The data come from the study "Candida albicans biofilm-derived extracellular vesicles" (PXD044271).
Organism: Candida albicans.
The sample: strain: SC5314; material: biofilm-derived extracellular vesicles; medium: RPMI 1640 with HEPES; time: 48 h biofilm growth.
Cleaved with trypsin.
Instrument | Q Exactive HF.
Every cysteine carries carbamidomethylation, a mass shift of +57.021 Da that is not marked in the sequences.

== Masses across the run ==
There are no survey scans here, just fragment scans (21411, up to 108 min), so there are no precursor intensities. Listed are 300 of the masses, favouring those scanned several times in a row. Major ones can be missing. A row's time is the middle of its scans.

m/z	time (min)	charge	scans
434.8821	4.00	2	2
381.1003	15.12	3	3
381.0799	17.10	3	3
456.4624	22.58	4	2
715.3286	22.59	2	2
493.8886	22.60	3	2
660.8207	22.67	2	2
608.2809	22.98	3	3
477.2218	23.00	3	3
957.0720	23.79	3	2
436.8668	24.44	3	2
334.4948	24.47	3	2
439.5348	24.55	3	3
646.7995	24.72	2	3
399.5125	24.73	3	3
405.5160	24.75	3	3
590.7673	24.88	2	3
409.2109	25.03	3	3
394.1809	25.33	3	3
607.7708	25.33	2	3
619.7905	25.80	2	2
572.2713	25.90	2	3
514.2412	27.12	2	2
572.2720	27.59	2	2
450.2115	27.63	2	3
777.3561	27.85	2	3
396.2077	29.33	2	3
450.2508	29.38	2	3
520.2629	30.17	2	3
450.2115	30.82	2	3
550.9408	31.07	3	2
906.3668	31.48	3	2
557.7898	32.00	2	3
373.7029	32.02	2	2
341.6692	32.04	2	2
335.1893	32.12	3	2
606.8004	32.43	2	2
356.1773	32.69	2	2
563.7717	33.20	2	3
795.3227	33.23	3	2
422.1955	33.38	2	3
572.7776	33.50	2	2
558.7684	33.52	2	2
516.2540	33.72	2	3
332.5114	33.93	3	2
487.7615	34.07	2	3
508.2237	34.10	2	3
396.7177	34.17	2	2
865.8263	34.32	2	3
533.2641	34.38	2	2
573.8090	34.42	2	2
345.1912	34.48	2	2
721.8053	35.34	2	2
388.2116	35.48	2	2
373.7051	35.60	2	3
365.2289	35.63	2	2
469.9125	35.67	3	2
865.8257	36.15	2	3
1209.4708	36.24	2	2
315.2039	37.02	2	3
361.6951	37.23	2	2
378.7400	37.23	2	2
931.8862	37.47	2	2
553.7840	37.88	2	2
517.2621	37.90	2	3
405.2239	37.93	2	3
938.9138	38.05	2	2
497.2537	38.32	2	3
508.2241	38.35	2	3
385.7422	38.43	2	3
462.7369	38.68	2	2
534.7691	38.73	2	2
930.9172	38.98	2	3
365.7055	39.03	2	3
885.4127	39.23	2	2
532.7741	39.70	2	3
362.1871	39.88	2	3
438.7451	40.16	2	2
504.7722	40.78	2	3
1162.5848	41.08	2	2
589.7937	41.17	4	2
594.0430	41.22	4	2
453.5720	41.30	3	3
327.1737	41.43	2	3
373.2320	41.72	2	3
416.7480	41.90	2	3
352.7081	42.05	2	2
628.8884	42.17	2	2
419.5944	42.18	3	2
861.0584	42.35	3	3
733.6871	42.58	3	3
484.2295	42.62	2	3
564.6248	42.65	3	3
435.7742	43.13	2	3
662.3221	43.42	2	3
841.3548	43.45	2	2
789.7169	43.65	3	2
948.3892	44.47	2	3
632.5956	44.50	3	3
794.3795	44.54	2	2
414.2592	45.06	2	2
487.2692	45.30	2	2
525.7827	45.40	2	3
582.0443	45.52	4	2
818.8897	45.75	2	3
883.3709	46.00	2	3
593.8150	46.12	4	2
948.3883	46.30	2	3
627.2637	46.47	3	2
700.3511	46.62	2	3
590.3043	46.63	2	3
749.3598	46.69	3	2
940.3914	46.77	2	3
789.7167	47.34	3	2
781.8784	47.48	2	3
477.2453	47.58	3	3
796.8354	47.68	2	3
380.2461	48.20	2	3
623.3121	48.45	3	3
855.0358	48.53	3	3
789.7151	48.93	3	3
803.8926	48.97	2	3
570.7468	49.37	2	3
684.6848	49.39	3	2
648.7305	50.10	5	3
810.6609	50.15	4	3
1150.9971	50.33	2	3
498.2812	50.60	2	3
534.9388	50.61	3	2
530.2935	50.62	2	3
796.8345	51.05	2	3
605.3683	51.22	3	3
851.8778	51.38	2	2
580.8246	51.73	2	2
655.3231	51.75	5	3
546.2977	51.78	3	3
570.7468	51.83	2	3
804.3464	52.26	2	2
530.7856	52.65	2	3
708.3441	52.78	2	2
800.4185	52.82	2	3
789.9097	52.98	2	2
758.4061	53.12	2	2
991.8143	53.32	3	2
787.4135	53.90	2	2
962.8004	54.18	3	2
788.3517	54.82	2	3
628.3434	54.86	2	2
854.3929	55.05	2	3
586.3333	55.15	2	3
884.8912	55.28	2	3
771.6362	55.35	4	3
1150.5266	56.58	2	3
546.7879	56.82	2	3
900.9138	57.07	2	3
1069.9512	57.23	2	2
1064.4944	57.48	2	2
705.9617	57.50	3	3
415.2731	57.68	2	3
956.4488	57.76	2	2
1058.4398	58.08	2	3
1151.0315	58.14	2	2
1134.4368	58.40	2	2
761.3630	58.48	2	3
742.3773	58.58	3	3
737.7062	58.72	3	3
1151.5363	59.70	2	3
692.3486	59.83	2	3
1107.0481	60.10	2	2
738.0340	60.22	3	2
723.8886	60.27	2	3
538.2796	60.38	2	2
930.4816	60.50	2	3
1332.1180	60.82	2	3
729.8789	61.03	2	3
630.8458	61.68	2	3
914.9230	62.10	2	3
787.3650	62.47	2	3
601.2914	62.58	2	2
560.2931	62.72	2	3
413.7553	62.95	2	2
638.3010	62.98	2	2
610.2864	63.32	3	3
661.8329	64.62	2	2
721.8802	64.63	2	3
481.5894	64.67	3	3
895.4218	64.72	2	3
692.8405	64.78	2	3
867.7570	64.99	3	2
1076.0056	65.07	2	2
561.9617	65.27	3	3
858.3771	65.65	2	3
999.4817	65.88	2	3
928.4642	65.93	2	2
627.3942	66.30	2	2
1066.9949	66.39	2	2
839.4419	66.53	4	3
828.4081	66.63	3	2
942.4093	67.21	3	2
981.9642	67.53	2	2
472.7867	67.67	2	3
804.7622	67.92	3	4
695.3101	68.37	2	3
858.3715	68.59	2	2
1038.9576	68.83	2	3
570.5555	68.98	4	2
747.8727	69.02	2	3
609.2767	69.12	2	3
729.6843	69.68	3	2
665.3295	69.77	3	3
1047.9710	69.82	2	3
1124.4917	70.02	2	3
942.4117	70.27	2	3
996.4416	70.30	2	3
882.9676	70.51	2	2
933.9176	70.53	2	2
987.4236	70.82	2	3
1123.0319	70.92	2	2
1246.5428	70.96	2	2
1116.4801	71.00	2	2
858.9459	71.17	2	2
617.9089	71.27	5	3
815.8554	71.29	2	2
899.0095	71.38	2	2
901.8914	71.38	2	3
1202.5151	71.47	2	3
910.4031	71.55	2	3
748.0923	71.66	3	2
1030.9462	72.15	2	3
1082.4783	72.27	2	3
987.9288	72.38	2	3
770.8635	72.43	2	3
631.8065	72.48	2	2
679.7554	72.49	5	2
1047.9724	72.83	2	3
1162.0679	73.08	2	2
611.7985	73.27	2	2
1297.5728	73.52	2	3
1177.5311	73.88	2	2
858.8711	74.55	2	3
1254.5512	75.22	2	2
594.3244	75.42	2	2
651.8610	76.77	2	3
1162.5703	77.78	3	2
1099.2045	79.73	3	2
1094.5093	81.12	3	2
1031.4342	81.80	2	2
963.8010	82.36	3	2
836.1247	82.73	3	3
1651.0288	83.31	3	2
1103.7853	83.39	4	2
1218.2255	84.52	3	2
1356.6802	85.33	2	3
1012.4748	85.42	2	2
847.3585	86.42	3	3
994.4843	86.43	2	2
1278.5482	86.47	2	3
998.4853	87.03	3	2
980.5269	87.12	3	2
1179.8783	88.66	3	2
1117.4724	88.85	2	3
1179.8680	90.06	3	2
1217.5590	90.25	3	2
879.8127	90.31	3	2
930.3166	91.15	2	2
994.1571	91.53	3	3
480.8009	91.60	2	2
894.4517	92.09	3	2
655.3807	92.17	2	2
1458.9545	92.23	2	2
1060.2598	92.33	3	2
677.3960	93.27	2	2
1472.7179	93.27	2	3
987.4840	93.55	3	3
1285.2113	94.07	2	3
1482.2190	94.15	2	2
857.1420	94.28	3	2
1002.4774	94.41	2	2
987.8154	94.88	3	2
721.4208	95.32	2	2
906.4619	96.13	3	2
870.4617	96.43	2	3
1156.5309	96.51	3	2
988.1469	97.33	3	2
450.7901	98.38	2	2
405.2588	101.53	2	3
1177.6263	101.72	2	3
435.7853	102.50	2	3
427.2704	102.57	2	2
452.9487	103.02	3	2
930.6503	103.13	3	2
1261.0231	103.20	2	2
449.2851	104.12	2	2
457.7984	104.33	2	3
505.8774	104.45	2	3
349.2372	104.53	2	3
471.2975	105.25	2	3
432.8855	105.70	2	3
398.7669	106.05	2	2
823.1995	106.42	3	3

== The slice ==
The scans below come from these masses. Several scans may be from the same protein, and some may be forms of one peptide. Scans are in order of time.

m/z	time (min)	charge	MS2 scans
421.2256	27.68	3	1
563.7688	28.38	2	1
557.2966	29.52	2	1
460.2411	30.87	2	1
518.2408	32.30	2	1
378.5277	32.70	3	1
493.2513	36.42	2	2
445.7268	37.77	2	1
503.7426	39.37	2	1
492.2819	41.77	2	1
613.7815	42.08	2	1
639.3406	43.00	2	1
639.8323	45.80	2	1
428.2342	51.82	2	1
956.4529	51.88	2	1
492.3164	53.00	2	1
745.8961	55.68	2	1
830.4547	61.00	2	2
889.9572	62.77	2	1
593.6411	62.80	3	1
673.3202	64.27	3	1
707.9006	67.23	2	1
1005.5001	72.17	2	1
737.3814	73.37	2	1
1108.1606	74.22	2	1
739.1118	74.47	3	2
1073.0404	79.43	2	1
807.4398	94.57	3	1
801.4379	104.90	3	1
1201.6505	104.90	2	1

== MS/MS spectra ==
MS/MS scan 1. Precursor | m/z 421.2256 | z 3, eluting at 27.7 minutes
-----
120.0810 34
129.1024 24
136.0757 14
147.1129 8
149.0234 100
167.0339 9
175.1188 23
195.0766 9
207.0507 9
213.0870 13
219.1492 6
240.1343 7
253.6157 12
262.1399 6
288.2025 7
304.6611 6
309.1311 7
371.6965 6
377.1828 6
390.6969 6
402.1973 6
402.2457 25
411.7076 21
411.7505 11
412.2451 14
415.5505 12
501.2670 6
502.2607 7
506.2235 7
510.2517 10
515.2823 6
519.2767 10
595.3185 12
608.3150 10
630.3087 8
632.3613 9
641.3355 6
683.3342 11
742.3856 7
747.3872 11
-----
Labelled peaks: 147.1129 -> y1 +K, 262.1399 -> y2 +D, 519.2767 -> y4 +EK, 632.3613 -> y5 +L, 747.3872 -> y6 +D, 402.1973 -> b4, 515.2823 -> b5 +I, 630.3087 -> b6 +D, 129.1024 -> y1-H2O, 501.2670 -> y4-H2O, 240.1343 -> b2-H2O, 415.5505 -> p-NH3(3+)
Top candidate: KESGIDLEKDK (99%)

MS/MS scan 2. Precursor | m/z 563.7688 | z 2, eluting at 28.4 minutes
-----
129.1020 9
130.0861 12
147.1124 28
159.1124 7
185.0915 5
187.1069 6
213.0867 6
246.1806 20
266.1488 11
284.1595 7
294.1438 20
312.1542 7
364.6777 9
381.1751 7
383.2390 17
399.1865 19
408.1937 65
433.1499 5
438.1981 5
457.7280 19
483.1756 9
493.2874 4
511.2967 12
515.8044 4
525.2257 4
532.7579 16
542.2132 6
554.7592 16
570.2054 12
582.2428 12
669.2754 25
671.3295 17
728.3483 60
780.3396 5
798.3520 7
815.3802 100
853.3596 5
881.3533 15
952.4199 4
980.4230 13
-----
Labelled peaks: 147.1124 -> y1 +K, 246.1806 -> y2 +V, 383.2390 -> y3 +H, 511.2967 -> y4 +Q, 671.3295 -> y5 +C, 728.3483 -> y6 +G, 364.6777 -> y6(2+), 815.3802 -> y7 +S, 408.1937 -> y7(2+), 457.7280 -> y8(2+) +V, 213.0867 -> b2 +[Gln->pyro-Glu]-QT, 312.1542 -> b3 +V, 399.1865 -> b4 +S, 881.3533 -> b8, 980.4230 -> b9 +V, 129.1020 -> y1-H2O, 130.0861 -> y1-NH3, 493.2874 -> y4-H2O, 798.3520 -> y7-NH3, 294.1438 -> b3-H2O, 381.1751 -> b4-H2O, 438.1981 -> b5-H2O, 185.0915 -> a2, 284.1595 -> a3, 853.3596 -> a8, 554.7592 -> p-H2O(2+), 159.1124 -> internal VS-CO, 187.1069 -> internal VS, 433.1499 -> internal SGCQ, 483.1756 -> internal GCQH, 525.2257 -> internal CQHV
Top candidate: [Gln->pyro-Glu]-QTVSGCQHVK (99%)

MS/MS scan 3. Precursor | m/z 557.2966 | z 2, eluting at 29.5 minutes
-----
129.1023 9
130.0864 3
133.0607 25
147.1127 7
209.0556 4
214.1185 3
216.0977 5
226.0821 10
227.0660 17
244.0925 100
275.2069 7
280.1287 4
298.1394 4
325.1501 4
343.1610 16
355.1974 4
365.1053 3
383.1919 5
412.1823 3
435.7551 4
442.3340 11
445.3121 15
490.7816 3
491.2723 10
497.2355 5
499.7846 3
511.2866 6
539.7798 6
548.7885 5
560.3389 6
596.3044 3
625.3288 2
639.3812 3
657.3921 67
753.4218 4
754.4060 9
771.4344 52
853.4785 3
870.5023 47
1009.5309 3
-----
Labelled peaks: 147.1127 -> y1 +K, 275.2069 -> y2 +K, 445.3121 -> y4 +GL, 560.3389 -> y5 +D, 657.3921 -> y6 +P, 771.4344 -> y7 +N, 870.5023 -> y8 +V, 435.7551 -> y8(2+), 499.7846 -> y9(2+) +Q, 244.0925 -> b2 +DQ, 343.1610 -> b3 +V, 129.1023 -> y1-H2O, 130.0864 -> y1-NH3, 639.3812 -> y6-H2O, 753.4218 -> y7-H2O, 754.4060 -> y7-NH3, 853.4785 -> y8-NH3, 490.7816 -> y9-H2O(2+), 491.2723 -> y9-NH3(2+), 226.0821 -> b2-H2O, 227.0660 -> b2-NH3, 325.1501 -> b3-H2O, 216.0977 -> a2, 548.7885 -> p-NH3(2+), 214.1185 -> internal VN, 383.1919 -> internal PDGL, 511.2866 -> internal PDGLK
Top candidate: DQVNPDGLKK (99%)

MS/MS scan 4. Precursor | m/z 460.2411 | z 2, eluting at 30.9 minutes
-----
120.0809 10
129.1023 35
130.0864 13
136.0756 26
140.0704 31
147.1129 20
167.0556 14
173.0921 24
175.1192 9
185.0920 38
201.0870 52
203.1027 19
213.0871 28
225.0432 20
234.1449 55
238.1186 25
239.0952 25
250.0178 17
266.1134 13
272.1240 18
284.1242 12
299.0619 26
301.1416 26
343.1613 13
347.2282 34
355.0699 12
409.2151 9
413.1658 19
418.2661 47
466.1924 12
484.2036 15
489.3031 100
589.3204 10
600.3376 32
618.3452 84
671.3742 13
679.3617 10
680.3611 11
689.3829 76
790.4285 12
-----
Labelled peaks: 147.1129 -> y1 +K, 234.1449 -> y2 +S, 347.2282 -> y3 +L, 418.2661 -> y4 +A, 489.3031 -> y5 +A, 618.3452 -> y6 +E, 689.3829 -> y7 +A, 790.4285 -> y8 +T, 129.1023 -> y1-H2O, 130.0864 -> y1-NH3, 600.3376 -> y6-H2O, 671.3742 -> y7-H2O, 213.0871 -> b2-H2O, 284.1242 -> b3-H2O, 413.1658 -> b4-H2O, 484.2036 -> b5-H2O, 203.1027 -> a2, 173.0921 -> internal TA, 201.0870 -> internal AE, 272.1240 -> internal AEA, 343.1613 -> internal AEAA
Top candidate: ETAEAALSK (99%)

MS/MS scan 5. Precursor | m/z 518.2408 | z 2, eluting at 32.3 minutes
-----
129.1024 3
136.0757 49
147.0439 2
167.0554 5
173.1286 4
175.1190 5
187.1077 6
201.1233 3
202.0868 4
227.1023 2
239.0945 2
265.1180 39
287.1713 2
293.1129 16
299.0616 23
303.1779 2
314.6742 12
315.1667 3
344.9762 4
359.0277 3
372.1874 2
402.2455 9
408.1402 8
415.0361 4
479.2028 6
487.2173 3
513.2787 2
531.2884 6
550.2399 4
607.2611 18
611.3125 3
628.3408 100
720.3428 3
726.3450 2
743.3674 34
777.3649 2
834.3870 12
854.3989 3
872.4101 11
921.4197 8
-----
Labelled peaks: 175.1190 -> y1 +R, 303.1779 -> y2 +Q, 402.2455 -> y3 +V, 531.2884 -> y4 +E, 628.3408 -> y5 +P, 314.6742 -> y5(2+), 743.3674 -> y6 +D, 372.1874 -> y6(2+), 872.4101 -> y7 +E, 293.1129 -> b2 +YE, 408.1402 -> b3 +D, 513.2787 -> y4-H2O, 611.3125 -> y5-NH3, 726.3450 -> y6-NH3, 854.3989 -> y7-H2O, 265.1180 -> a2, 227.1023 -> internal PE, 136.0757 -> Y immonium
Top candidate: YEDPEVQR (99%)

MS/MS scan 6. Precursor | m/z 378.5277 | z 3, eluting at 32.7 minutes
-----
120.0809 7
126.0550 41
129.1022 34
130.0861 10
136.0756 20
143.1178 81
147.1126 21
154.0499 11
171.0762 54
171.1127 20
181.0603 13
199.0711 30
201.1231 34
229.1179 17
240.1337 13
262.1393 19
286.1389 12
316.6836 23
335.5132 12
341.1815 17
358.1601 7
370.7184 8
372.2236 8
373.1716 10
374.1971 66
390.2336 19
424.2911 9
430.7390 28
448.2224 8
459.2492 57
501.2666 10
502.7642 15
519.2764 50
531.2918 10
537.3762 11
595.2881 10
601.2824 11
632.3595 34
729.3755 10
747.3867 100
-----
Relative to scan 1, this peptide measures about 128.09 Da lighter. Shared peaks include that scan's y1, y2, y4, y5 and y6.
Labelled peaks: 147.1126 -> y1 +K, 262.1393 -> y2 +D, 390.2336 -> y3 +K, 519.2764 -> y4 +E, 632.3595 -> y5 +L, 316.6836 -> y5(2+), 747.3867 -> y6 +D, 374.1971 -> y6(2+), 430.7390 -> y7(2+) +I, 459.2492 -> y8(2+) +G, 502.7642 -> y9(2+) +S, 335.5132 -> y9(3+), 129.1022 -> y1-H2O, 130.0861 -> y1-NH3, 372.2236 -> y3-H2O, 501.2666 -> y4-H2O, 729.3755 -> y6-H2O, 199.0711 -> b2-H2O, 143.1178 -> internal GI-CO, 171.1127 -> internal GI, 201.1231 -> internal ID-CO, 229.1179 -> internal ID, 286.1389 -> internal GID, 358.1601 -> internal DLE, 373.1716 -> internal EKD
Top candidate: ESGIDLEKDK (99%)

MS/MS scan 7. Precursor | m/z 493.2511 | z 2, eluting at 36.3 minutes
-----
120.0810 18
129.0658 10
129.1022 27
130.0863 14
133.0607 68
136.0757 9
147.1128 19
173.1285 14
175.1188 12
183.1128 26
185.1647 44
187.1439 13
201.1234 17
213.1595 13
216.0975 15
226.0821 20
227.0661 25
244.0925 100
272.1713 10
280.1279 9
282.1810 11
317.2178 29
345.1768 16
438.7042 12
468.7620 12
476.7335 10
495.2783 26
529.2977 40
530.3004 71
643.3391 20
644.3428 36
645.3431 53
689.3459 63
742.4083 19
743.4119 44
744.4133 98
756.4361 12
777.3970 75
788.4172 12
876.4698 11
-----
Relative to scan 3, this peptide measures about 128.09 Da lighter. Shared peaks include scan 3's b2 and y1. Shifted by that mass: scan 3's y4 to 317.2178 (y3 here), y6 to 529.2977 (y5 here), y7 to 643.3391 (y6 here), y8 to 742.4083 (y7 here).
Labelled peaks: 147.1128 -> y1 +K, 317.2178 -> y3 +GL, 529.2977 -> y5 +PD, 643.3391 -> y6 +N, 742.4083 -> y7 +V, 244.0925 -> b2 +DQ, 129.1022 -> y1-H2O, 130.0863 -> y1-NH3, 226.0821 -> b2-H2O, 227.0661 -> b2-NH3, 216.0975 -> a2
Top candidate: DQVNPDGLK (99%)

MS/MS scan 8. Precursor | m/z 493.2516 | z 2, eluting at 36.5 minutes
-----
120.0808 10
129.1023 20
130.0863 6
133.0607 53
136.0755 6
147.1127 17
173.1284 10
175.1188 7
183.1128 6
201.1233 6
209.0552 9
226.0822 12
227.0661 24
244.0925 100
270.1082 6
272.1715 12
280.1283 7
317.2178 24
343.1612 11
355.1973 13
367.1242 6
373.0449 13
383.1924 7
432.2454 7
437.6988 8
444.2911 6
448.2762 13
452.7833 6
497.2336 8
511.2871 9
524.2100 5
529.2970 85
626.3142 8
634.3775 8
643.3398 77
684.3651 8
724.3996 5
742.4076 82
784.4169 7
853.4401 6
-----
Same precursor as scan 7 and at about the same time. Recurring here: that scan's b2, y1, y3, y5, y6 and y7.
Labelled peaks: 147.1127 -> y1 +K, 317.2178 -> y3 +GL, 432.2454 -> y4 +D, 529.2970 -> y5 +P, 643.3398 -> y6 +N, 742.4076 -> y7 +V, 244.0925 -> b2 +DQ, 343.1612 -> b3 +V, 129.1023 -> y1-H2O, 130.0863 -> y1-NH3, 511.2871 -> y5-H2O, 626.3142 -> y6-NH3, 724.3996 -> y7-H2O, 853.4401 -> y8-NH3, 226.0822 -> b2-H2O, 227.0661 -> b2-NH3, 270.1082 -> internal PDG, 383.1924 -> internal PDGL
Top candidate: DQVNPDGLK (99%)

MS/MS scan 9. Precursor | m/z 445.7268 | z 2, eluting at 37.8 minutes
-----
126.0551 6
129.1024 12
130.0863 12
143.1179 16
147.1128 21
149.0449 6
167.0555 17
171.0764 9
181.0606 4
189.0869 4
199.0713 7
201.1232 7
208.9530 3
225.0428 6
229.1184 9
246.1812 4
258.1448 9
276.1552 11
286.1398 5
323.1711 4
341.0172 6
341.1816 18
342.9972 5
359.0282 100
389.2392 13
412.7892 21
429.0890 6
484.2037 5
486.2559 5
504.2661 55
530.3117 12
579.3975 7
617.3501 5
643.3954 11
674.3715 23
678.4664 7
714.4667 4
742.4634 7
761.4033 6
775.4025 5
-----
Relative to scan 6, this peptide measures about 243.12 Da lighter. The peaks in common include scan 6's y1. Moved by the same mass: scan 6's y4 to 276.1552 (y2 here), y5 to 389.2392 (y3 here), y6 to 504.2661 (y4 here).
Labelled peaks: 147.1128 -> y1 +K, 276.1552 -> y2 +E, 389.2392 -> y3 +L, 504.2661 -> y4 +D, 617.3501 -> y5 +I, 674.3715 -> y6 +G, 761.4033 -> y7 +S, 129.1024 -> y1-H2O, 130.0863 -> y1-NH3, 258.1448 -> y2-H2O, 486.2559 -> y4-H2O, 199.0713 -> b2-H2O, 484.2037 -> b5-H2O, 189.0869 -> a2, 286.1398 -> internal GID
Top candidate: ESGIDLEK (99%)

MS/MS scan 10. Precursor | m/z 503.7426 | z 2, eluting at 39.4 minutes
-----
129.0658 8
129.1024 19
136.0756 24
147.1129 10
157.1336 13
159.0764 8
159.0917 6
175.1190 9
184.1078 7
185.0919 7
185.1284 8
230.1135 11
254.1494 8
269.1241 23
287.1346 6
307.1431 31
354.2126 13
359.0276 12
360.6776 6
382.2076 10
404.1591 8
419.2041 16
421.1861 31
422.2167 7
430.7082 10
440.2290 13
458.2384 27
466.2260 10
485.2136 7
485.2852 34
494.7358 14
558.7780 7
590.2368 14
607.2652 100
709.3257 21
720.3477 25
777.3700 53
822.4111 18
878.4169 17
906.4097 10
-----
Labelled peaks: 147.1129 -> y1 +K, 307.1431 -> y2 +C, 421.1861 -> y3 +N, 607.2652 -> y4 +W, 720.3477 -> y5 +I, 360.6776 -> y5(2+), 777.3700 -> y6 +G, 878.4169 -> y7 +T, 129.0658 -> b2 +GA, 230.1135 -> b3 +T, 287.1346 -> b4 +G, 129.1024 -> y1-H2O, 404.1591 -> y3-NH3, 590.2368 -> y4-NH3, 430.7082 -> y7-H2O(2+), 466.2260 -> y8-H2O(2+), 269.1241 -> b4-H2O, 382.2076 -> b5-H2O, 494.7358 -> p-H2O(2+), 159.0764 -> internal TG, 458.2384 -> internal TGIW, 159.0917 -> W immonium
Top candidate: GATGIWNCK (99%)

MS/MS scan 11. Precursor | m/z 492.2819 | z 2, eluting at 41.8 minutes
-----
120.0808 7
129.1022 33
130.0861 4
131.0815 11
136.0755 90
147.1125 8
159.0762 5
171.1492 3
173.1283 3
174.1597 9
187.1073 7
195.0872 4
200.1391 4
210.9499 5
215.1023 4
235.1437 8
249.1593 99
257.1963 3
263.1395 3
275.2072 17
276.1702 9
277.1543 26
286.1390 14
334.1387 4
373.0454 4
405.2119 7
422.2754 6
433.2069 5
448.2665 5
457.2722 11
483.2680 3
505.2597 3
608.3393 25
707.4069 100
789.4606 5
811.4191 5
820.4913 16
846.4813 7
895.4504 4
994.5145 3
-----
Labelled peaks: 147.1125 -> y1 +K, 275.2072 -> y2 +K, 422.2754 -> y3 +F, 608.3393 -> y5 +DA, 707.4069 -> y6 +V, 820.4913 -> y7 +I, 277.1543 -> b2 +YI, 129.1022 -> y1-H2O, 130.0861 -> y1-NH3, 257.1963 -> y2-H2O, 249.1593 -> a2, 187.1073 -> internal VD-CO, 215.1023 -> internal VD, 276.1702 -> internal FK, 286.1390 -> internal VDA, 334.1387 -> internal DAF, 433.2069 -> internal VDAF, 120.0808 -> F immonium, 136.0755 -> Y immonium
Top candidate: YIVDAFKK (99%)

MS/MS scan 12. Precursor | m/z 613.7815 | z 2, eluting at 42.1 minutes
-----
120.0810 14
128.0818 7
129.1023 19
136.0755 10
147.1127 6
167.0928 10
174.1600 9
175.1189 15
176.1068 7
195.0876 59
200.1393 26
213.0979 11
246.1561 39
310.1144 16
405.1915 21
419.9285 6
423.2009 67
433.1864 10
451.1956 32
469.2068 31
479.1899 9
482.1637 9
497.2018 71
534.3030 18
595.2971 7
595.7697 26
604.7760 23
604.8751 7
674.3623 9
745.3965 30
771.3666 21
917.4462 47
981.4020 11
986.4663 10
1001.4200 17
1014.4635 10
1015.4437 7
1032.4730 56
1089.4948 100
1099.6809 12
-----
Labelled peaks: 175.1189 -> y1 +R, 246.1561 -> y2 +A, 674.3623 -> y5 +WLE, 745.3965 -> y6 +A, 917.4462 -> y8 +GD, 1032.4730 -> y9 +N[Deamidated], 1089.4948 -> y10 +G, 195.0876 -> b2 +HG, 310.1144 -> b3 +N[Deamidated], 482.1637 -> b5 +GD, 981.4020 -> b9, 1014.4635 -> y9-H2O, 1015.4437 -> y9-NH3, 167.0928 -> a2, 604.7760 -> p-H2O(2+)
Top candidate: HGN[Deamidated]GDAWLEAR (99%)

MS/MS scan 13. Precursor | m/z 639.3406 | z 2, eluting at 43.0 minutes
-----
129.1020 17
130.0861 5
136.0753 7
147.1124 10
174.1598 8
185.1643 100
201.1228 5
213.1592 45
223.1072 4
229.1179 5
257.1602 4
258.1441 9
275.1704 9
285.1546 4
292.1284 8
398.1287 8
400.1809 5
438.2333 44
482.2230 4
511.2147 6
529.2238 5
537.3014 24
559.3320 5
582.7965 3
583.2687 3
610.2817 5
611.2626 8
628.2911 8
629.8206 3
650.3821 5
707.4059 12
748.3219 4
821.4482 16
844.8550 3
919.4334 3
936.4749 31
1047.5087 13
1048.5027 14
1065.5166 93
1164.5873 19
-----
Labelled peaks: 147.1124 -> y1 +K, 275.1704 -> y2 +Q, 438.2333 -> y3 +Y, 537.3014 -> y4 +V, 650.3821 -> y5 +L, 707.4059 -> y6 +G, 821.4482 -> y7 +N, 936.4749 -> y8 +D, 1065.5166 -> y9 +E, 1164.5873 -> y10 +V, 582.7965 -> y10(2+), 213.1592 -> b2 +IV, 628.2911 -> b6, 129.1020 -> y1-H2O, 130.0861 -> y1-NH3, 257.1602 -> y2-H2O, 258.1441 -> y2-NH3, 1047.5087 -> y9-H2O, 610.2817 -> b6-H2O, 611.2626 -> b6-NH3, 185.1643 -> a2, 201.1228 -> internal VE-CO, 229.1179 -> internal VE, 285.1546 -> internal NGL, 292.1284 -> internal YQ, 400.1809 -> internal DNGL, 136.0753 -> Y immonium, 1048.5027 -> y9-H2O M+1
Top candidate: IVEDNGLVYQK (99%)

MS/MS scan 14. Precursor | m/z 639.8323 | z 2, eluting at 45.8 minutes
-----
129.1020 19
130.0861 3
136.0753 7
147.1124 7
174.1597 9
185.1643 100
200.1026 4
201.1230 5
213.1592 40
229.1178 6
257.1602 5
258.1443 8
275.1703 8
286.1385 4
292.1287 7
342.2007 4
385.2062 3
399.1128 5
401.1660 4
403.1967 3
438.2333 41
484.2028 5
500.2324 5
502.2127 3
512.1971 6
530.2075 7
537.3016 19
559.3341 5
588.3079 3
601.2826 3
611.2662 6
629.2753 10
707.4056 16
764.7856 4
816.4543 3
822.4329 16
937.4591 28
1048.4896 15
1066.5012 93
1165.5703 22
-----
Against scan 13, the neutral mass is about 0.98 Da heavier. Recurring here: that scan's b2, y1, y2, y3, y4 and y6. Moved by the same mass: that scan's b6 to 629.2753, y7 to 822.4329, y8 to 937.4591, y9 to 1066.5012, y10 to 1165.5703.
Labelled peaks: 147.1124 -> y1 +K, 275.1703 -> y2 +Q, 438.2333 -> y3 +Y, 537.3016 -> y4 +V, 707.4056 -> y6 +GL, 822.4329 -> y7 +N[Deamidated], 937.4591 -> y8 +D, 1066.5012 -> y9 +E, 1165.5703 -> y10 +V, 213.1592 -> b2 +IV, 342.2007 -> b3 +E, 629.2753 -> b6 +DN[Deamidated]G, 129.1020 -> y1-H2O, 130.0861 -> y1-NH3, 257.1602 -> y2-H2O, 258.1443 -> y2-NH3, 1048.4896 -> y9-H2O, 611.2662 -> b6-H2O, 185.1643 -> a2, 601.2826 -> a6, 201.1230 -> internal VE-CO, 229.1178 -> internal VE, 286.1385 -> internal N[Deamidated]GL, 292.1287 -> internal YQ, 385.2062 -> internal N[Deamidated]GLV, 401.1660 -> internal DN[Deamidated]GL, 136.0753 -> Y immonium
Top candidate: IVEDN[Deamidated]GLVYQK (99%)

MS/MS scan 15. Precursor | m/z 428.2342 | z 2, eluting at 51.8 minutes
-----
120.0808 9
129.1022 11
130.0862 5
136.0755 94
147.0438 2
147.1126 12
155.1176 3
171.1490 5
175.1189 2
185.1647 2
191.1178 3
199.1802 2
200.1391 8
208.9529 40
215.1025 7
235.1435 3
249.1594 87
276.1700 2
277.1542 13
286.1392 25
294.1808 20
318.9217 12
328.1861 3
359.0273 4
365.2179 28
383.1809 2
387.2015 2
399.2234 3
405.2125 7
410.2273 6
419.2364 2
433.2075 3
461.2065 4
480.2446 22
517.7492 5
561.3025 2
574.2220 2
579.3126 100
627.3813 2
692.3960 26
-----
Compared with scan 11, the neutral mass is about 128.10 Da lighter. Shared peaks include that scan's b2 and y1. Moved by the same mass: that scan's y3 to 294.1808 (y2 here), y5 to 480.2446 (y4 here), y6 to 579.3126 (y5 here), y7 to 692.3960 (y6 here).
Labelled peaks: 147.1126 -> y1 +K, 294.1808 -> y2 +F, 365.2179 -> y3 +A, 480.2446 -> y4 +D, 579.3126 -> y5 +V, 692.3960 -> y6 +I, 277.1542 -> b2 +YI, 129.1022 -> y1-H2O, 130.0862 -> y1-NH3, 276.1700 -> y2-H2O, 561.3025 -> y5-H2O, 249.1594 -> a2, 215.1025 -> internal VD, 286.1392 -> internal VDA, 328.1861 -> internal IVD, 399.2234 -> internal IVDA, 433.2075 -> internal VDAF, 120.0808 -> F immonium, 136.0755 -> Y immonium
Top candidate: YIVDAFK (99%)

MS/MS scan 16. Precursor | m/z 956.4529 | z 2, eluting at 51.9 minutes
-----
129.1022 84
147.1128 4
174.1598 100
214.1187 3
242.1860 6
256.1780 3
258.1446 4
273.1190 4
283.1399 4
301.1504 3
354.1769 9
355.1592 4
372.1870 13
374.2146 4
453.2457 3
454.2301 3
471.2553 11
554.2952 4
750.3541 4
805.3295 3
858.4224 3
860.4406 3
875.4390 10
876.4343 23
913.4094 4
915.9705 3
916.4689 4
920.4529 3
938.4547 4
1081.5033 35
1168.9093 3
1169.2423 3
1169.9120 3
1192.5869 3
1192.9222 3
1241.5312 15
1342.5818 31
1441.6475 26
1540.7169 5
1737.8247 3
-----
Labelled peaks: 374.2146 -> y3 +AQR, 750.3541 -> y6 +FND, 913.4094 -> y7 +Y, 1081.5033 -> y9 +PA, 1241.5312 -> y10 +C, 1342.5818 -> y11 +T, 1441.6475 -> y12 +V, 1540.7169 -> y13 +V, 214.1187 -> b2 +VN, 301.1504 -> b3 +S, 372.1870 -> b4 +A, 471.2553 -> b5 +V, 283.1399 -> b3-H2O, 354.1769 -> b4-H2O, 355.1592 -> b4-NH3, 453.2457 -> b5-H2O, 454.2301 -> b5-NH3, 258.1446 -> internal SAV, 273.1190 -> internal NSA
Top candidate: VNSAVVTCPAYFNDAQR (99%)

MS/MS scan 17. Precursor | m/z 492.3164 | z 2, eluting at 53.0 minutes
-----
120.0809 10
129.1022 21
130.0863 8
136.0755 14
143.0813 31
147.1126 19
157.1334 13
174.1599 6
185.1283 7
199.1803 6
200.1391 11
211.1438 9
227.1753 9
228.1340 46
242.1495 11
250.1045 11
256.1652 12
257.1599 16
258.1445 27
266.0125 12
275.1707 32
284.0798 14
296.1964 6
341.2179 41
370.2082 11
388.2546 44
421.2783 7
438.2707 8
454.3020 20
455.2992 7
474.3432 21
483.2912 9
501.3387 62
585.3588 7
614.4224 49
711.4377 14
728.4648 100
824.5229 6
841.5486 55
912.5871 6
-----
Labelled peaks: 147.1126 -> y1 +K, 275.1707 -> y2 +Q, 388.2546 -> y3 +I, 501.3387 -> y4 +L, 614.4224 -> y5 +I, 728.4648 -> y6 +N, 841.5486 -> y7 +L, 421.2783 -> y7(2+), 912.5871 -> y8 +A, 143.0813 -> b2 +AA, 256.1652 -> b3 +L, 370.2082 -> b4 +N, 483.2912 -> b5 +I, 129.1022 -> y1-H2O, 130.0863 -> y1-NH3, 257.1599 -> y2-H2O, 258.1445 -> y2-NH3, 711.4377 -> y6-NH3, 824.5229 -> y7-NH3, 455.2992 -> a5, 157.1334 -> internal AL-CO, 185.1283 -> internal AL, 199.1803 -> internal IL-CO, 200.1391 -> internal LN-CO, 227.1753 -> internal IL, 228.1340 -> internal LN, 242.1495 -> internal IQ, 341.2179 -> internal LNI, 454.3020 -> internal LNIL
Top candidate: AALNILIQK (99%)

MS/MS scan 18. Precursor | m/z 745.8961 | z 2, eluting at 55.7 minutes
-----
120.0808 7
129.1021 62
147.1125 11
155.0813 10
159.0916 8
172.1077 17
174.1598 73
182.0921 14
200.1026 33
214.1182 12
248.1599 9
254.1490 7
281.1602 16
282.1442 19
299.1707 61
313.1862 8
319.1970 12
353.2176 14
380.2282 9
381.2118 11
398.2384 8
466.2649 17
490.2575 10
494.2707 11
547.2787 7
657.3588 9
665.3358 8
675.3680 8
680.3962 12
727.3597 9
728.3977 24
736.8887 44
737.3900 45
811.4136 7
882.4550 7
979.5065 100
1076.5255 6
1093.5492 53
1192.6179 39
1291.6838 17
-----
Labelled peaks: 147.1125 -> y1 +K, 248.1599 -> y2 +T, 319.1970 -> y3 +A, 466.2649 -> y4 +F, 680.3962 -> y6 +TL, 882.4550 -> y8 +SD, 979.5065 -> y9 +P, 490.2575 -> y9(2+), 1093.5492 -> y10 +N, 547.2787 -> y10(2+), 1192.6179 -> y11 +V, 1291.6838 -> y12 +V, 200.1026 -> b2 +QA, 299.1707 -> b3 +V, 398.2384 -> b4 +V, 129.1021 -> y1-H2O, 1076.5255 -> y10-NH3, 182.0921 -> b2-H2O, 281.1602 -> b3-H2O, 282.1442 -> b3-NH3, 380.2282 -> b4-H2O, 381.2118 -> b4-NH3, 494.2707 -> b5-H2O, 172.1077 -> a2, 736.8887 -> p-H2O(2+), 214.1182 -> internal VN, 313.1862 -> internal VVN, 120.0808 -> F immonium, 737.3900 -> p-H2O(2+) M+1
Top candidate: QAVVNPSDTLFATK (99%)

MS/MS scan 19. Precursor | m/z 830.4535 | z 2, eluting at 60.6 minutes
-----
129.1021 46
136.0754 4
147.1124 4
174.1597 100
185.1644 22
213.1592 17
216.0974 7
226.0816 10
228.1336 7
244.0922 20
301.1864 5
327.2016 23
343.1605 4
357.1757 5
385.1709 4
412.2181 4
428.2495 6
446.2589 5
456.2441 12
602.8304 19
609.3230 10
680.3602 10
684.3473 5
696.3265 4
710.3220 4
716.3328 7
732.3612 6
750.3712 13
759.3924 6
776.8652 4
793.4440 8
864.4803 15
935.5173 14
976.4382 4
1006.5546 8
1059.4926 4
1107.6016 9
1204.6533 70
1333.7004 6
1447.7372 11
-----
Labelled peaks: 147.1124 -> y1 +K, 446.2589 -> y4 +GLE, 609.3230 -> y5 +Y, 680.3602 -> y6 +A, 793.4440 -> y7 +L, 864.4803 -> y8 +A, 935.5173 -> y9 +A, 1006.5546 -> y10 +A, 1107.6016 -> y11 +T, 1204.6533 -> y12 +P, 602.8304 -> y12(2+), 1333.7004 -> y13 +E, 1447.7372 -> y14 +N, 213.1592 -> b2 +VI, 327.2016 -> b3 +N, 456.2441 -> b4 +E, 129.1021 -> y1-H2O, 428.2495 -> y4-H2O, 185.1644 -> a2, 216.0974 -> internal NE-CO, 226.0816 -> internal NE-H2O, 228.1336 -> internal IN, 244.0922 -> internal NE, 357.1757 -> internal INE, 412.2181 -> internal PTAAA, 136.0754 -> Y immonium
Top candidate: VINEPTAAALAYGLEK (99%)

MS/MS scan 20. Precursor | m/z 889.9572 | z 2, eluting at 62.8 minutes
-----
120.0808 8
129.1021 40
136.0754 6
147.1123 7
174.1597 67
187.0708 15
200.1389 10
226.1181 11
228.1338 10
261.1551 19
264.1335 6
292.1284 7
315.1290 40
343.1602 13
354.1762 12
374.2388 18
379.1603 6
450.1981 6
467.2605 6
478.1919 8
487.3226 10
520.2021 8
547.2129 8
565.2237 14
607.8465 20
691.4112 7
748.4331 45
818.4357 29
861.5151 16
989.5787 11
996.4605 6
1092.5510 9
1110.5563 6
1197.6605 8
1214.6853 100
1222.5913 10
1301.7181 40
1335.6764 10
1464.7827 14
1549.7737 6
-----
Labelled peaks: 147.1123 -> y1 +K, 261.1551 -> y2 +N, 374.2388 -> y3 +L, 487.3226 -> y4 +I, 691.4112 -> y6 +GF, 748.4331 -> y7 +G, 861.5151 -> y8 +I, 989.5787 -> y9 +Q, 1214.6853 -> y11 +PQ, 607.8465 -> y11(2+), 1301.7181 -> y12 +S, 1464.7827 -> y13 +Y, 187.0708 -> b2 +GE, 315.1290 -> b3 +Q, 478.1919 -> b4 +Y, 565.2237 -> b5 +S, 129.1021 -> y1-H2O, 1197.6605 -> y11-NH3, 547.2129 -> b5-H2O, 450.1981 -> a4, 200.1389 -> internal LN-CO, 226.1181 -> internal PQ, 228.1338 -> internal LN, 264.1335 -> internal QY-CO, 292.1284 -> internal QY, 354.1762 -> internal PQQ, 379.1603 -> internal QYS, 467.2605 -> internal PQQI, 120.0808 -> F immonium, 136.0754 -> Y immonium
Top candidate: GEQYSPQQIGGFILNK (99%)

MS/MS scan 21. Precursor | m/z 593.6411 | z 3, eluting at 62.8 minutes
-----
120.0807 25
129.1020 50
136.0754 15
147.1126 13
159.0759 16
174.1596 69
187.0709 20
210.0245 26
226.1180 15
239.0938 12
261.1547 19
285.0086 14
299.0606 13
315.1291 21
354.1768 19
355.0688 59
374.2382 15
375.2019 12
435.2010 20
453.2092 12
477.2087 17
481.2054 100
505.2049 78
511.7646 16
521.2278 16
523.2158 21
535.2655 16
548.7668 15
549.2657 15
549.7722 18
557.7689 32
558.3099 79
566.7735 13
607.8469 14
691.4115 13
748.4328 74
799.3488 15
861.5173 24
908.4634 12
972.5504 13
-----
The same neutral mass as scan 20, in a different charge state and at about the same time. Shared peaks include that scan's b3, y1, y2, y3, y6, y7, y8 and y11(2+).
Labelled peaks: 147.1126 -> y1 +K, 261.1547 -> y2 +N, 374.2382 -> y3 +L, 691.4115 -> y6 +GFI, 748.4328 -> y7 +G, 861.5173 -> y8 +I, 607.8469 -> y11(2+) +PQQ, 187.0709 -> b2 +GE, 315.1291 -> b3 +Q, 129.1020 -> y1-H2O, 972.5504 -> y9-NH3, 159.0759 -> a2, 354.1768 -> internal PQQ, 375.2019 -> internal IGGF, 120.0807 -> F immonium, 136.0754 -> Y immonium
Top candidate: GEQYSPQQIGGFILNK (99%)

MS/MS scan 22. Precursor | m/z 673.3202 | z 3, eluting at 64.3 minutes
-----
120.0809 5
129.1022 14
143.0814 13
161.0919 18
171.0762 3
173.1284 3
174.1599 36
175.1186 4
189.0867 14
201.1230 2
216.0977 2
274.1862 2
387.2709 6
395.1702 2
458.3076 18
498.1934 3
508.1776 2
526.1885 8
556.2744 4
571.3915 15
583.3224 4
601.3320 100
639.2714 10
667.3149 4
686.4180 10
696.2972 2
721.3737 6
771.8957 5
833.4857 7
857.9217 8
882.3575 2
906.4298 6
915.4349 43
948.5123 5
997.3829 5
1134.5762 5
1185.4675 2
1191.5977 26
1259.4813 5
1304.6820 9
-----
Labelled peaks: 175.1186 -> y1 +R, 274.1862 -> y2 +V, 387.2709 -> y3 +L, 458.3076 -> y4 +A, 571.3915 -> y5 +I, 686.4180 -> y6 +D, 833.4857 -> y7 +F, 948.5123 -> y8 +D, 1134.5762 -> y10 +GE, 1191.5977 -> y11 +G, 1304.6820 -> y12 +L, 721.3737 -> y13(2+) +H, 771.8957 -> y14(2+) +T, 857.9217 -> y16(2+) +GD, 915.4349 -> y17(2+) +N[Deamidated], 189.0867 -> b2 +ST, 1185.4675 -> b12, 906.4298 -> y17-H2O(2+), 171.0762 -> b2-H2O, 161.0919 -> a2, 667.3149 -> p-H2O(3+), 120.0809 -> F immonium
Top candidate: STN[Deamidated]GDTHLGGEDFDIALVR (99%)

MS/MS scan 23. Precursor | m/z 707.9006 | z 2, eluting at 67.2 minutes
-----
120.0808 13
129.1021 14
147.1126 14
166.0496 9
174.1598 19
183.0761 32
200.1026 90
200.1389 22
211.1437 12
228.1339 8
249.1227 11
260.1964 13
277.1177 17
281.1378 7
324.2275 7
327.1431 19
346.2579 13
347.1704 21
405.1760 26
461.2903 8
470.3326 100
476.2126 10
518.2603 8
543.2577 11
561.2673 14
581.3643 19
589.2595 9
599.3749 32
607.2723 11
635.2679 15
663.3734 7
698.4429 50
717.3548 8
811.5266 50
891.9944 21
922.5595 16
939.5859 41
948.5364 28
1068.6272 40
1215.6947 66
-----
Labelled peaks: 147.1126 -> y1 +K, 260.1964 -> y2 +I, 470.3326 -> y4 +PL, 599.3749 -> y5 +E, 698.4429 -> y6 +V, 811.5266 -> y7 +L, 939.5859 -> y8 +Q, 1068.6272 -> y9 +E, 1215.6947 -> y10 +F, 200.1026 -> b2 +AQ, 347.1704 -> b3 +F, 476.2126 -> b4 +E, 717.3548 -> b6 +QL, 129.1021 -> y1-H2O, 581.3643 -> y5-H2O, 922.5595 -> y8-NH3, 461.2903 -> y8-H2O(2+), 663.3734 -> y11-H2O(2+), 183.0761 -> b2-NH3, 211.1437 -> internal PL, 249.1227 -> internal FE-CO, 277.1177 -> internal FE, 324.2275 -> internal PLI, 405.1760 -> internal QFE, 518.2603 -> internal FEQL, 120.0808 -> F immonium
Top candidate: AQFEQLVEPLIK (99%)

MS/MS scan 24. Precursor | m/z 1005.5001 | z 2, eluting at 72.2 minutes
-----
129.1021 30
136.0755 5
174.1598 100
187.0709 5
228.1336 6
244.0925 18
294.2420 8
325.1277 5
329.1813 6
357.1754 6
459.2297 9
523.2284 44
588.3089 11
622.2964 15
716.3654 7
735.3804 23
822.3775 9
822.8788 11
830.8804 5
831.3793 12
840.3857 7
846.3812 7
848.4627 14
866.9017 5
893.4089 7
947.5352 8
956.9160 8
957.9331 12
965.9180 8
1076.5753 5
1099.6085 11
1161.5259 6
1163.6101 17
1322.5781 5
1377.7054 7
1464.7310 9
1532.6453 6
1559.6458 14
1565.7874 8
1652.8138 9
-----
Labelled peaks: 523.2284 -> y5, 622.2964 -> y6 +V, 735.3804 -> y7 +L, 848.4627 -> y8 +I, 947.5352 -> y9 +V, 1076.5753 -> y10 +E, 1163.6101 -> y11 +S, 1377.7054 -> y13 +DV, 1464.7310 -> y14 +S, 1565.7874 -> y15 +T, 1652.8138 -> y16 +S, 187.0709 -> b2 +DA, 244.0925 -> b3 +G, 357.1754 -> b4 +L, 846.3812 -> b9, 1161.5259 -> b12 +SEV, 459.2297 -> y5-CH4SO, 1099.6085 -> y11-CH4SO, 329.1813 -> a4
Top candidate: DAGLSTSDVSEVILVGGM[Oxidation]SR with an M+1 precursor (99%)

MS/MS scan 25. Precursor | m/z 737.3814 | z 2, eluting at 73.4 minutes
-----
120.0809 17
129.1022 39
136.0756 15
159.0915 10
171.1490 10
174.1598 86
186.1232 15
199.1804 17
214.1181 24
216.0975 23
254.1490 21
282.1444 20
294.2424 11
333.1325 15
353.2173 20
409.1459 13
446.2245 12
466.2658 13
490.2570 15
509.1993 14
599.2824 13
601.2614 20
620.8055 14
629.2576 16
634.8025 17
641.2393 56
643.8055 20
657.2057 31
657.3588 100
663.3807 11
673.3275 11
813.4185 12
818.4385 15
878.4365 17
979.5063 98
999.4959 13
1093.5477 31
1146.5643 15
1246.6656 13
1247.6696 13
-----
Compared with scan 18, this peptide measures about 17.03 Da lighter. The peaks in common include that scan's y4, y9, y9(2+) and y10. Shifted by that mass: that scan's b3 to 282.1444.
Labelled peaks: 466.2658 -> y4, 979.5063 -> y9, 490.2570 -> y9(2+), 1093.5477 -> y10 +N, 282.1444 -> b3 +[Gln->pyro-Glu]-QAV, 129.1022 -> y1-H2O, 254.1490 -> a3, 120.0809 -> F immonium
Top candidate: [Gln->pyro-Glu]-QAVVNPSDTLFATK (90%)

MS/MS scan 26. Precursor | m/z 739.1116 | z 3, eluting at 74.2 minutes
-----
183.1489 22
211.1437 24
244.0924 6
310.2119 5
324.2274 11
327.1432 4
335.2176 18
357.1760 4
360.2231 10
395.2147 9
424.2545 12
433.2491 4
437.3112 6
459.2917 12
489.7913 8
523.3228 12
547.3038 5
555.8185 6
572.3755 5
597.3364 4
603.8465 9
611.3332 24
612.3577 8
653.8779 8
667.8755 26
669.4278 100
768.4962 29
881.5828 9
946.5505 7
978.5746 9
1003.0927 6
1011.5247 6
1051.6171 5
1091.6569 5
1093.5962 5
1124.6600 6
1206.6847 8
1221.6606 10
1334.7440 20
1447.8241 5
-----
Labelled peaks: 360.2231 -> y3 +NVK, 459.2917 -> y4 +V, 572.3755 -> y5 +I, 669.4278 -> y6 +P, 335.2176 -> y6(2+), 768.4962 -> y7 +V, 881.5828 -> y8 +I, 1124.6600 -> y10 +DQ, 946.5505 -> y17(2+), 1003.0927 -> y18(2+) +I, 1051.6171 -> y19(2+) +P, 211.1437 -> b2 +IP, 324.2274 -> b3 +I, 437.3112 -> b4 +L, 978.5746 -> b9, 489.7913 -> b9(2+), 1091.6569 -> b10 +I, 1206.6847 -> b11 +D, 603.8465 -> b11(2+), 1334.7440 -> b12 +Q, 667.8755 -> b12(2+), 1447.8241 -> b13 +I, 183.1489 -> a2, 244.0924 -> internal DQ, 310.2119 -> internal IVP, 357.1760 -> internal IDQ, 424.2545 -> internal PIVN, 523.3228 -> internal PIVNV
Top candidate: IPILIYHGAIDQIVPIVNVK (99%)

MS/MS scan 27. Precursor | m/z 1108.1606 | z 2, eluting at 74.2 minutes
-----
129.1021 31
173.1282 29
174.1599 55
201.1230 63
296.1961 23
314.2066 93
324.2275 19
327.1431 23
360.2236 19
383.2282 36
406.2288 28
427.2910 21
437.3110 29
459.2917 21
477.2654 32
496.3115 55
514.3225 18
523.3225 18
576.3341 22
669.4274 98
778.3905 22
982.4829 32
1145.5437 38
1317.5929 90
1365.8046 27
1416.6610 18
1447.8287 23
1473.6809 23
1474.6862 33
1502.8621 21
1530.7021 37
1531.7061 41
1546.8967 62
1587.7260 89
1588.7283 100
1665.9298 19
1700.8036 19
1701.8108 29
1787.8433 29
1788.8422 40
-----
Same neutral mass as scan 26, at another charge and at about the same time. Recurring here: that scan's b3, b4, b13, y3, y4 and y6.
Labelled peaks: 360.2236 -> y3 +NVK, 459.2917 -> y4 +V, 669.4274 -> y6 +PI, 1365.8046 -> y13, 1502.8621 -> y14 +H, 1665.9298 -> y15 +Y, 324.2275 -> b3 +IPI, 437.3110 -> b4 +L, 1447.8287 -> b13, 1546.8967 -> b14 +V, 129.1021 -> y1-H2O, 523.3225 -> internal PIVNV
Top candidate: IPILIYHGAIDQIVPIVNVK (90%)
Apparently also in the isolation window: TVLLSLGGGVGDYGFSDVASATK, charge 2, m/z 1107.57; its peaks: 201.1230 -> b2, 314.2066 -> b3, 406.2288 -> y4, 427.2910 -> b4, 477.2654 -> y5, 514.3225 -> b5, 576.3341 -> y6, 778.3905 -> y8, 982.4829 -> y10, 1145.5437 -> y11, 1317.5929 -> y13, 1416.6610 -> y14, 1473.6809 -> y15, 1530.7021 -> y16, 1587.7260 -> y17, 1700.8036 -> y18, 1787.8433 -> y19

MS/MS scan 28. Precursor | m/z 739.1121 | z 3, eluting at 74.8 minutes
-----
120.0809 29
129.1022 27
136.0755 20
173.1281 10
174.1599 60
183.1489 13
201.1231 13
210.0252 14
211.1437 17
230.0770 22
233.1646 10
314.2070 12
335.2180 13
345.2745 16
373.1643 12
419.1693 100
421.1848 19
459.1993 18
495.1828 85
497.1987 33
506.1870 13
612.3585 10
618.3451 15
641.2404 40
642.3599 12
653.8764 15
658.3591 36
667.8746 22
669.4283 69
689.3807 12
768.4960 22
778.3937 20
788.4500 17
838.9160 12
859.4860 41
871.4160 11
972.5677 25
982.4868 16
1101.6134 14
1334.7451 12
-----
The same precursor as scan 26. Shared peaks include that scan's b2, b12, b12(2+), y6, y6(2+) and y7.
Labelled peaks: 669.4283 -> y6, 335.2180 -> y6(2+), 768.4960 -> y7 +V, 211.1437 -> b2 +IP, 1334.7451 -> b12, 667.8746 -> b12(2+), 129.1022 -> y1-H2O, 183.1489 -> a2, 136.0755 -> Y immonium
Top candidate: IPILIYHGAIDQIVPIVNVK (60%) or anything else (40%)

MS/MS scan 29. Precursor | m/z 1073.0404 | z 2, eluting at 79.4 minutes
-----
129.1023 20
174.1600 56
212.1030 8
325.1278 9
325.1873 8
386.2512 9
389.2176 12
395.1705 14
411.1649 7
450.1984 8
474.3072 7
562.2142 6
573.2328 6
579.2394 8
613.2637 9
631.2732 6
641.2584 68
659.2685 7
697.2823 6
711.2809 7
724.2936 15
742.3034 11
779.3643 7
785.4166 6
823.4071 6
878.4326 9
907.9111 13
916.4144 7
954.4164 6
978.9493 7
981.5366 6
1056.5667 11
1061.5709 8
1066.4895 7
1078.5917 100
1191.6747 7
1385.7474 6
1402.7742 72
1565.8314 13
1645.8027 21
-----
Labelled peaks: 981.5366 -> y8, 1078.5917 -> y9 +P, 1191.6747 -> y10 +I, 1402.7742 -> y12 +PN, 1565.8314 -> y13 +Y, 450.1984 -> b4, 579.2394 -> b5 +E, 742.3034 -> b6 +Y, 1066.4895 -> b9 +PNI, 129.1023 -> y1-H2O, 1061.5709 -> y9-NH3, 1385.7474 -> y12-NH3, 562.2142 -> b5-NH3, 724.2936 -> b6-H2O, 212.1030 -> internal PN, 325.1873 -> internal PNI
Top candidate: TSNFEYPNIPPSILNYFK with an M+1 precursor (90%)

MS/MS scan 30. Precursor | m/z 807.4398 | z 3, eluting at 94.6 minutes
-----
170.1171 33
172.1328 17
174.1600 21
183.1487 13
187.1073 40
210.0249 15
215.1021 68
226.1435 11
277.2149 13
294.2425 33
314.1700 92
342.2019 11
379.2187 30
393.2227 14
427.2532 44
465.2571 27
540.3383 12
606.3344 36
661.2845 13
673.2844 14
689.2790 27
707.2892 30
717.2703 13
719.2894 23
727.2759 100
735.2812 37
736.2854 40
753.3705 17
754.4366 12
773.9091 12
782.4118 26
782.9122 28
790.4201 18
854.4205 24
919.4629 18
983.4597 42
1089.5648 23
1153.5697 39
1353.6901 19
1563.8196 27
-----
Labelled peaks: 393.2227 -> y3 +FAR, 606.3344 -> y6 +GGV, 753.3705 -> y7 +M[Oxidation], 854.4205 -> y8 +T, 983.4597 -> y9 +E, 1153.5697 -> y11 +GI, 1353.6901 -> y13 +SL, 1563.8196 -> y15 +PL, 782.4118 -> y15(2+), 215.1021 -> b2 +DV, 314.1700 -> b3 +V, 427.2532 -> b4 +L, 540.3383 -> b5 +L, 754.4366 -> b7 +DV, 790.4201 -> y8-CH4SO, 919.4629 -> y9-CH4SO, 1089.5648 -> y11-CH4SO, 187.1073 -> a2, 342.2019 -> internal LLD, 782.9122 -> y15(2+) M+1
Top candidate: DVVLLDVTPLSLGIETM[Oxidation]GGVFAR with an M+2 precursor (99%)

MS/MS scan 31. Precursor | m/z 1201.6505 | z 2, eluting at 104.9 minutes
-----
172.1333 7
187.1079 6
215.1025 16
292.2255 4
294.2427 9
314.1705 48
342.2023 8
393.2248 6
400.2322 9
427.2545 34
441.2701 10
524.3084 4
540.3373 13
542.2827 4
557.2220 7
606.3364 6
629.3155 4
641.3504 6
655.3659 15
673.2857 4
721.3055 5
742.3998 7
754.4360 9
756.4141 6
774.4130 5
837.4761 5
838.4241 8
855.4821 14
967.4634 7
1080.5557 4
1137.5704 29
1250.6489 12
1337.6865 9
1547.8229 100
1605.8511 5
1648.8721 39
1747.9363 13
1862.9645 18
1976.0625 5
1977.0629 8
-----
Labelled peaks: 393.2248 -> y3 +FAR, 606.3364 -> y6 +GGV, 838.4241 -> y8 +TM, 967.4634 -> y9 +E, 1080.5557 -> y10 +I, 1137.5704 -> y11 +G, 1250.6489 -> y12 +L, 1337.6865 -> y13 +S, 1547.8229 -> y15 +PL, 774.4130 -> y15(2+), 1648.8721 -> y16 +T, 1747.9363 -> y17 +V, 1862.9645 -> y18 +D, 1976.0625 -> y19 +L, 215.1025 -> b2 +DV, 314.1705 -> b3 +V, 427.2545 -> b4 +L, 540.3373 -> b5 +L, 655.3659 -> b6 +D, 754.4360 -> b7 +V, 855.4821 -> b8 +T, 837.4761 -> b8-H2O, 187.1079 -> a2, 342.2023 -> internal LLD, 441.2701 -> internal VLLD, 1977.0629 -> y19 M+1
Top candidate: DVVLLDVTPLSLGIETMGGVFAR (99%)

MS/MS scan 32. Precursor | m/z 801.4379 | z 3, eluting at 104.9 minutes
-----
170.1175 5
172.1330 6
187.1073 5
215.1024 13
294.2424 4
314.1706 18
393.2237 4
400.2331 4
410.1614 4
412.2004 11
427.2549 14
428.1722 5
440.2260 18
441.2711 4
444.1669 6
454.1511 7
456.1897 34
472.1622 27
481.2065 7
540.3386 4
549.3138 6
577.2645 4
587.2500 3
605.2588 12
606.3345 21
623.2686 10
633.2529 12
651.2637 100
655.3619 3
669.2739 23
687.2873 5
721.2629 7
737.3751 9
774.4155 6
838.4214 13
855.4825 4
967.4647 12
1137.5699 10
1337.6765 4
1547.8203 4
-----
Same neutral mass as scan 31, at another charge and at about the same time. The peaks in common include that scan's y3, y6, y8, y9, y11, y13, y15 and y15(2+).
Labelled peaks: 393.2237 -> y3 +FAR, 549.3138 -> y5 +GV, 606.3345 -> y6 +G, 737.3751 -> y7 +M, 838.4214 -> y8 +T, 967.4647 -> y9 +E, 1137.5699 -> y11 +GI, 1337.6765 -> y13 +SL, 1547.8203 -> y15 +PL, 774.4155 -> y15(2+), 215.1024 -> b2 +DV, 314.1706 -> b3 +V, 427.2549 -> b4 +L, 540.3386 -> b5 +L, 655.3619 -> b6 +D, 855.4825 -> b8 +VT, 187.1073 -> a2, 441.2711 -> internal VLLD
Top candidate: DVVLLDVTPLSLGIETMGGVFAR (99%)

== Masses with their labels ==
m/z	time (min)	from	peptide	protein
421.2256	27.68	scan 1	KESGIDLEKDK	SSC1
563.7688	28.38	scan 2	[Gln->pyro-Glu]-QTVSGCQHVK	LIP4
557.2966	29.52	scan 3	DQVNPDGLKK	LIP4
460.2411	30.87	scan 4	ETAEAALSK	SSC1
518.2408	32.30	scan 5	YEDPEVQR	SSC1
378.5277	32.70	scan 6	ESGIDLEKDK	SSC1
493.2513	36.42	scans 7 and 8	DQVNPDGLK	LIP4
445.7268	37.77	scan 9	ESGIDLEK	SSC1
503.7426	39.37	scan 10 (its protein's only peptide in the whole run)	GATGIWNCK	RPL43A (rests on one peptide)
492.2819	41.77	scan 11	YIVDAFKK	SSC1
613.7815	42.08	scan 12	HGN[Deamidated]GDAWLEAR	SSC1
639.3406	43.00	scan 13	IVEDNGLVYQK	LIP4
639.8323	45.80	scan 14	IVEDN[Deamidated]GLVYQK	LIP4
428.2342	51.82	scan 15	YIVDAFK	SSC1
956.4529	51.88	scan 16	VNSAVVTCPAYFNDAQR	SSC1
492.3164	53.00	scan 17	AALNILIQK	LIP4
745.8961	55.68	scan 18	QAVVNPSDTLFATK	SSC1
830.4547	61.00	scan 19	VINEPTAAALAYGLEK	SSC1
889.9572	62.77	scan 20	GEQYSPQQIGGFILNK	SSC1
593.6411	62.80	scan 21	GEQYSPQQIGGFILNK	SSC1
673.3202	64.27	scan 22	STN[Deamidated]GDTHLGGEDFDIALVR	SSC1
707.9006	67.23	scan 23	AQFEQLVEPLIK	SSC1
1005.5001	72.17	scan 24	DAGLSTSDVSEVILVGGM[Oxidation]SR with an M+1 precursor	SSC1
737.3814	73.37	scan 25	[Gln->pyro-Glu]-QAVVNPSDTLFATK	SSC1
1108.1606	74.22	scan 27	IPILIYHGAIDQIVPIVNVK	LIP4
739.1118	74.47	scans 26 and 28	IPILIYHGAIDQIVPIVNVK	LIP4
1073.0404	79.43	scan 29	TSNFEYPNIPPSILNYFK with an M+1 precursor	LIP4
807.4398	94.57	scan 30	DVVLLDVTPLSLGIETM[Oxidation]GGVFAR with an M+2 precursor	SSC1
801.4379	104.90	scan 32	DVVLLDVTPLSLGIETMGGVFAR	SSC1
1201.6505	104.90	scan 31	DVVLLDVTPLSLGIETMGGVFAR	SSC1

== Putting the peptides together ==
- Scans 1, 4, 5, 6, 9, 11, 12, 15, 16, 18, 19, 20, 21, 22, 23, 24, 25, 30, 31 and 32: 16 peptides of Heat shock protein SSC1, mitochondrial (SSC1, P83784). These scans cover residues 86-99, 106-113, 125-151, 154-162, 164-180, 197-212, 244-280, 327-338, 350-369 and 412-434 of its 648 residues.
- Scans 2, 3, 7, 8, 13, 14, 17, 26, 27 and 29: 7 peptides of Lipase 4 (LIP4, Q9P8W1). These scans cover residues 317-327, 333-352, 399-408, 410-436 and 445-454 of its 459 residues. Scan 28 may belong here too.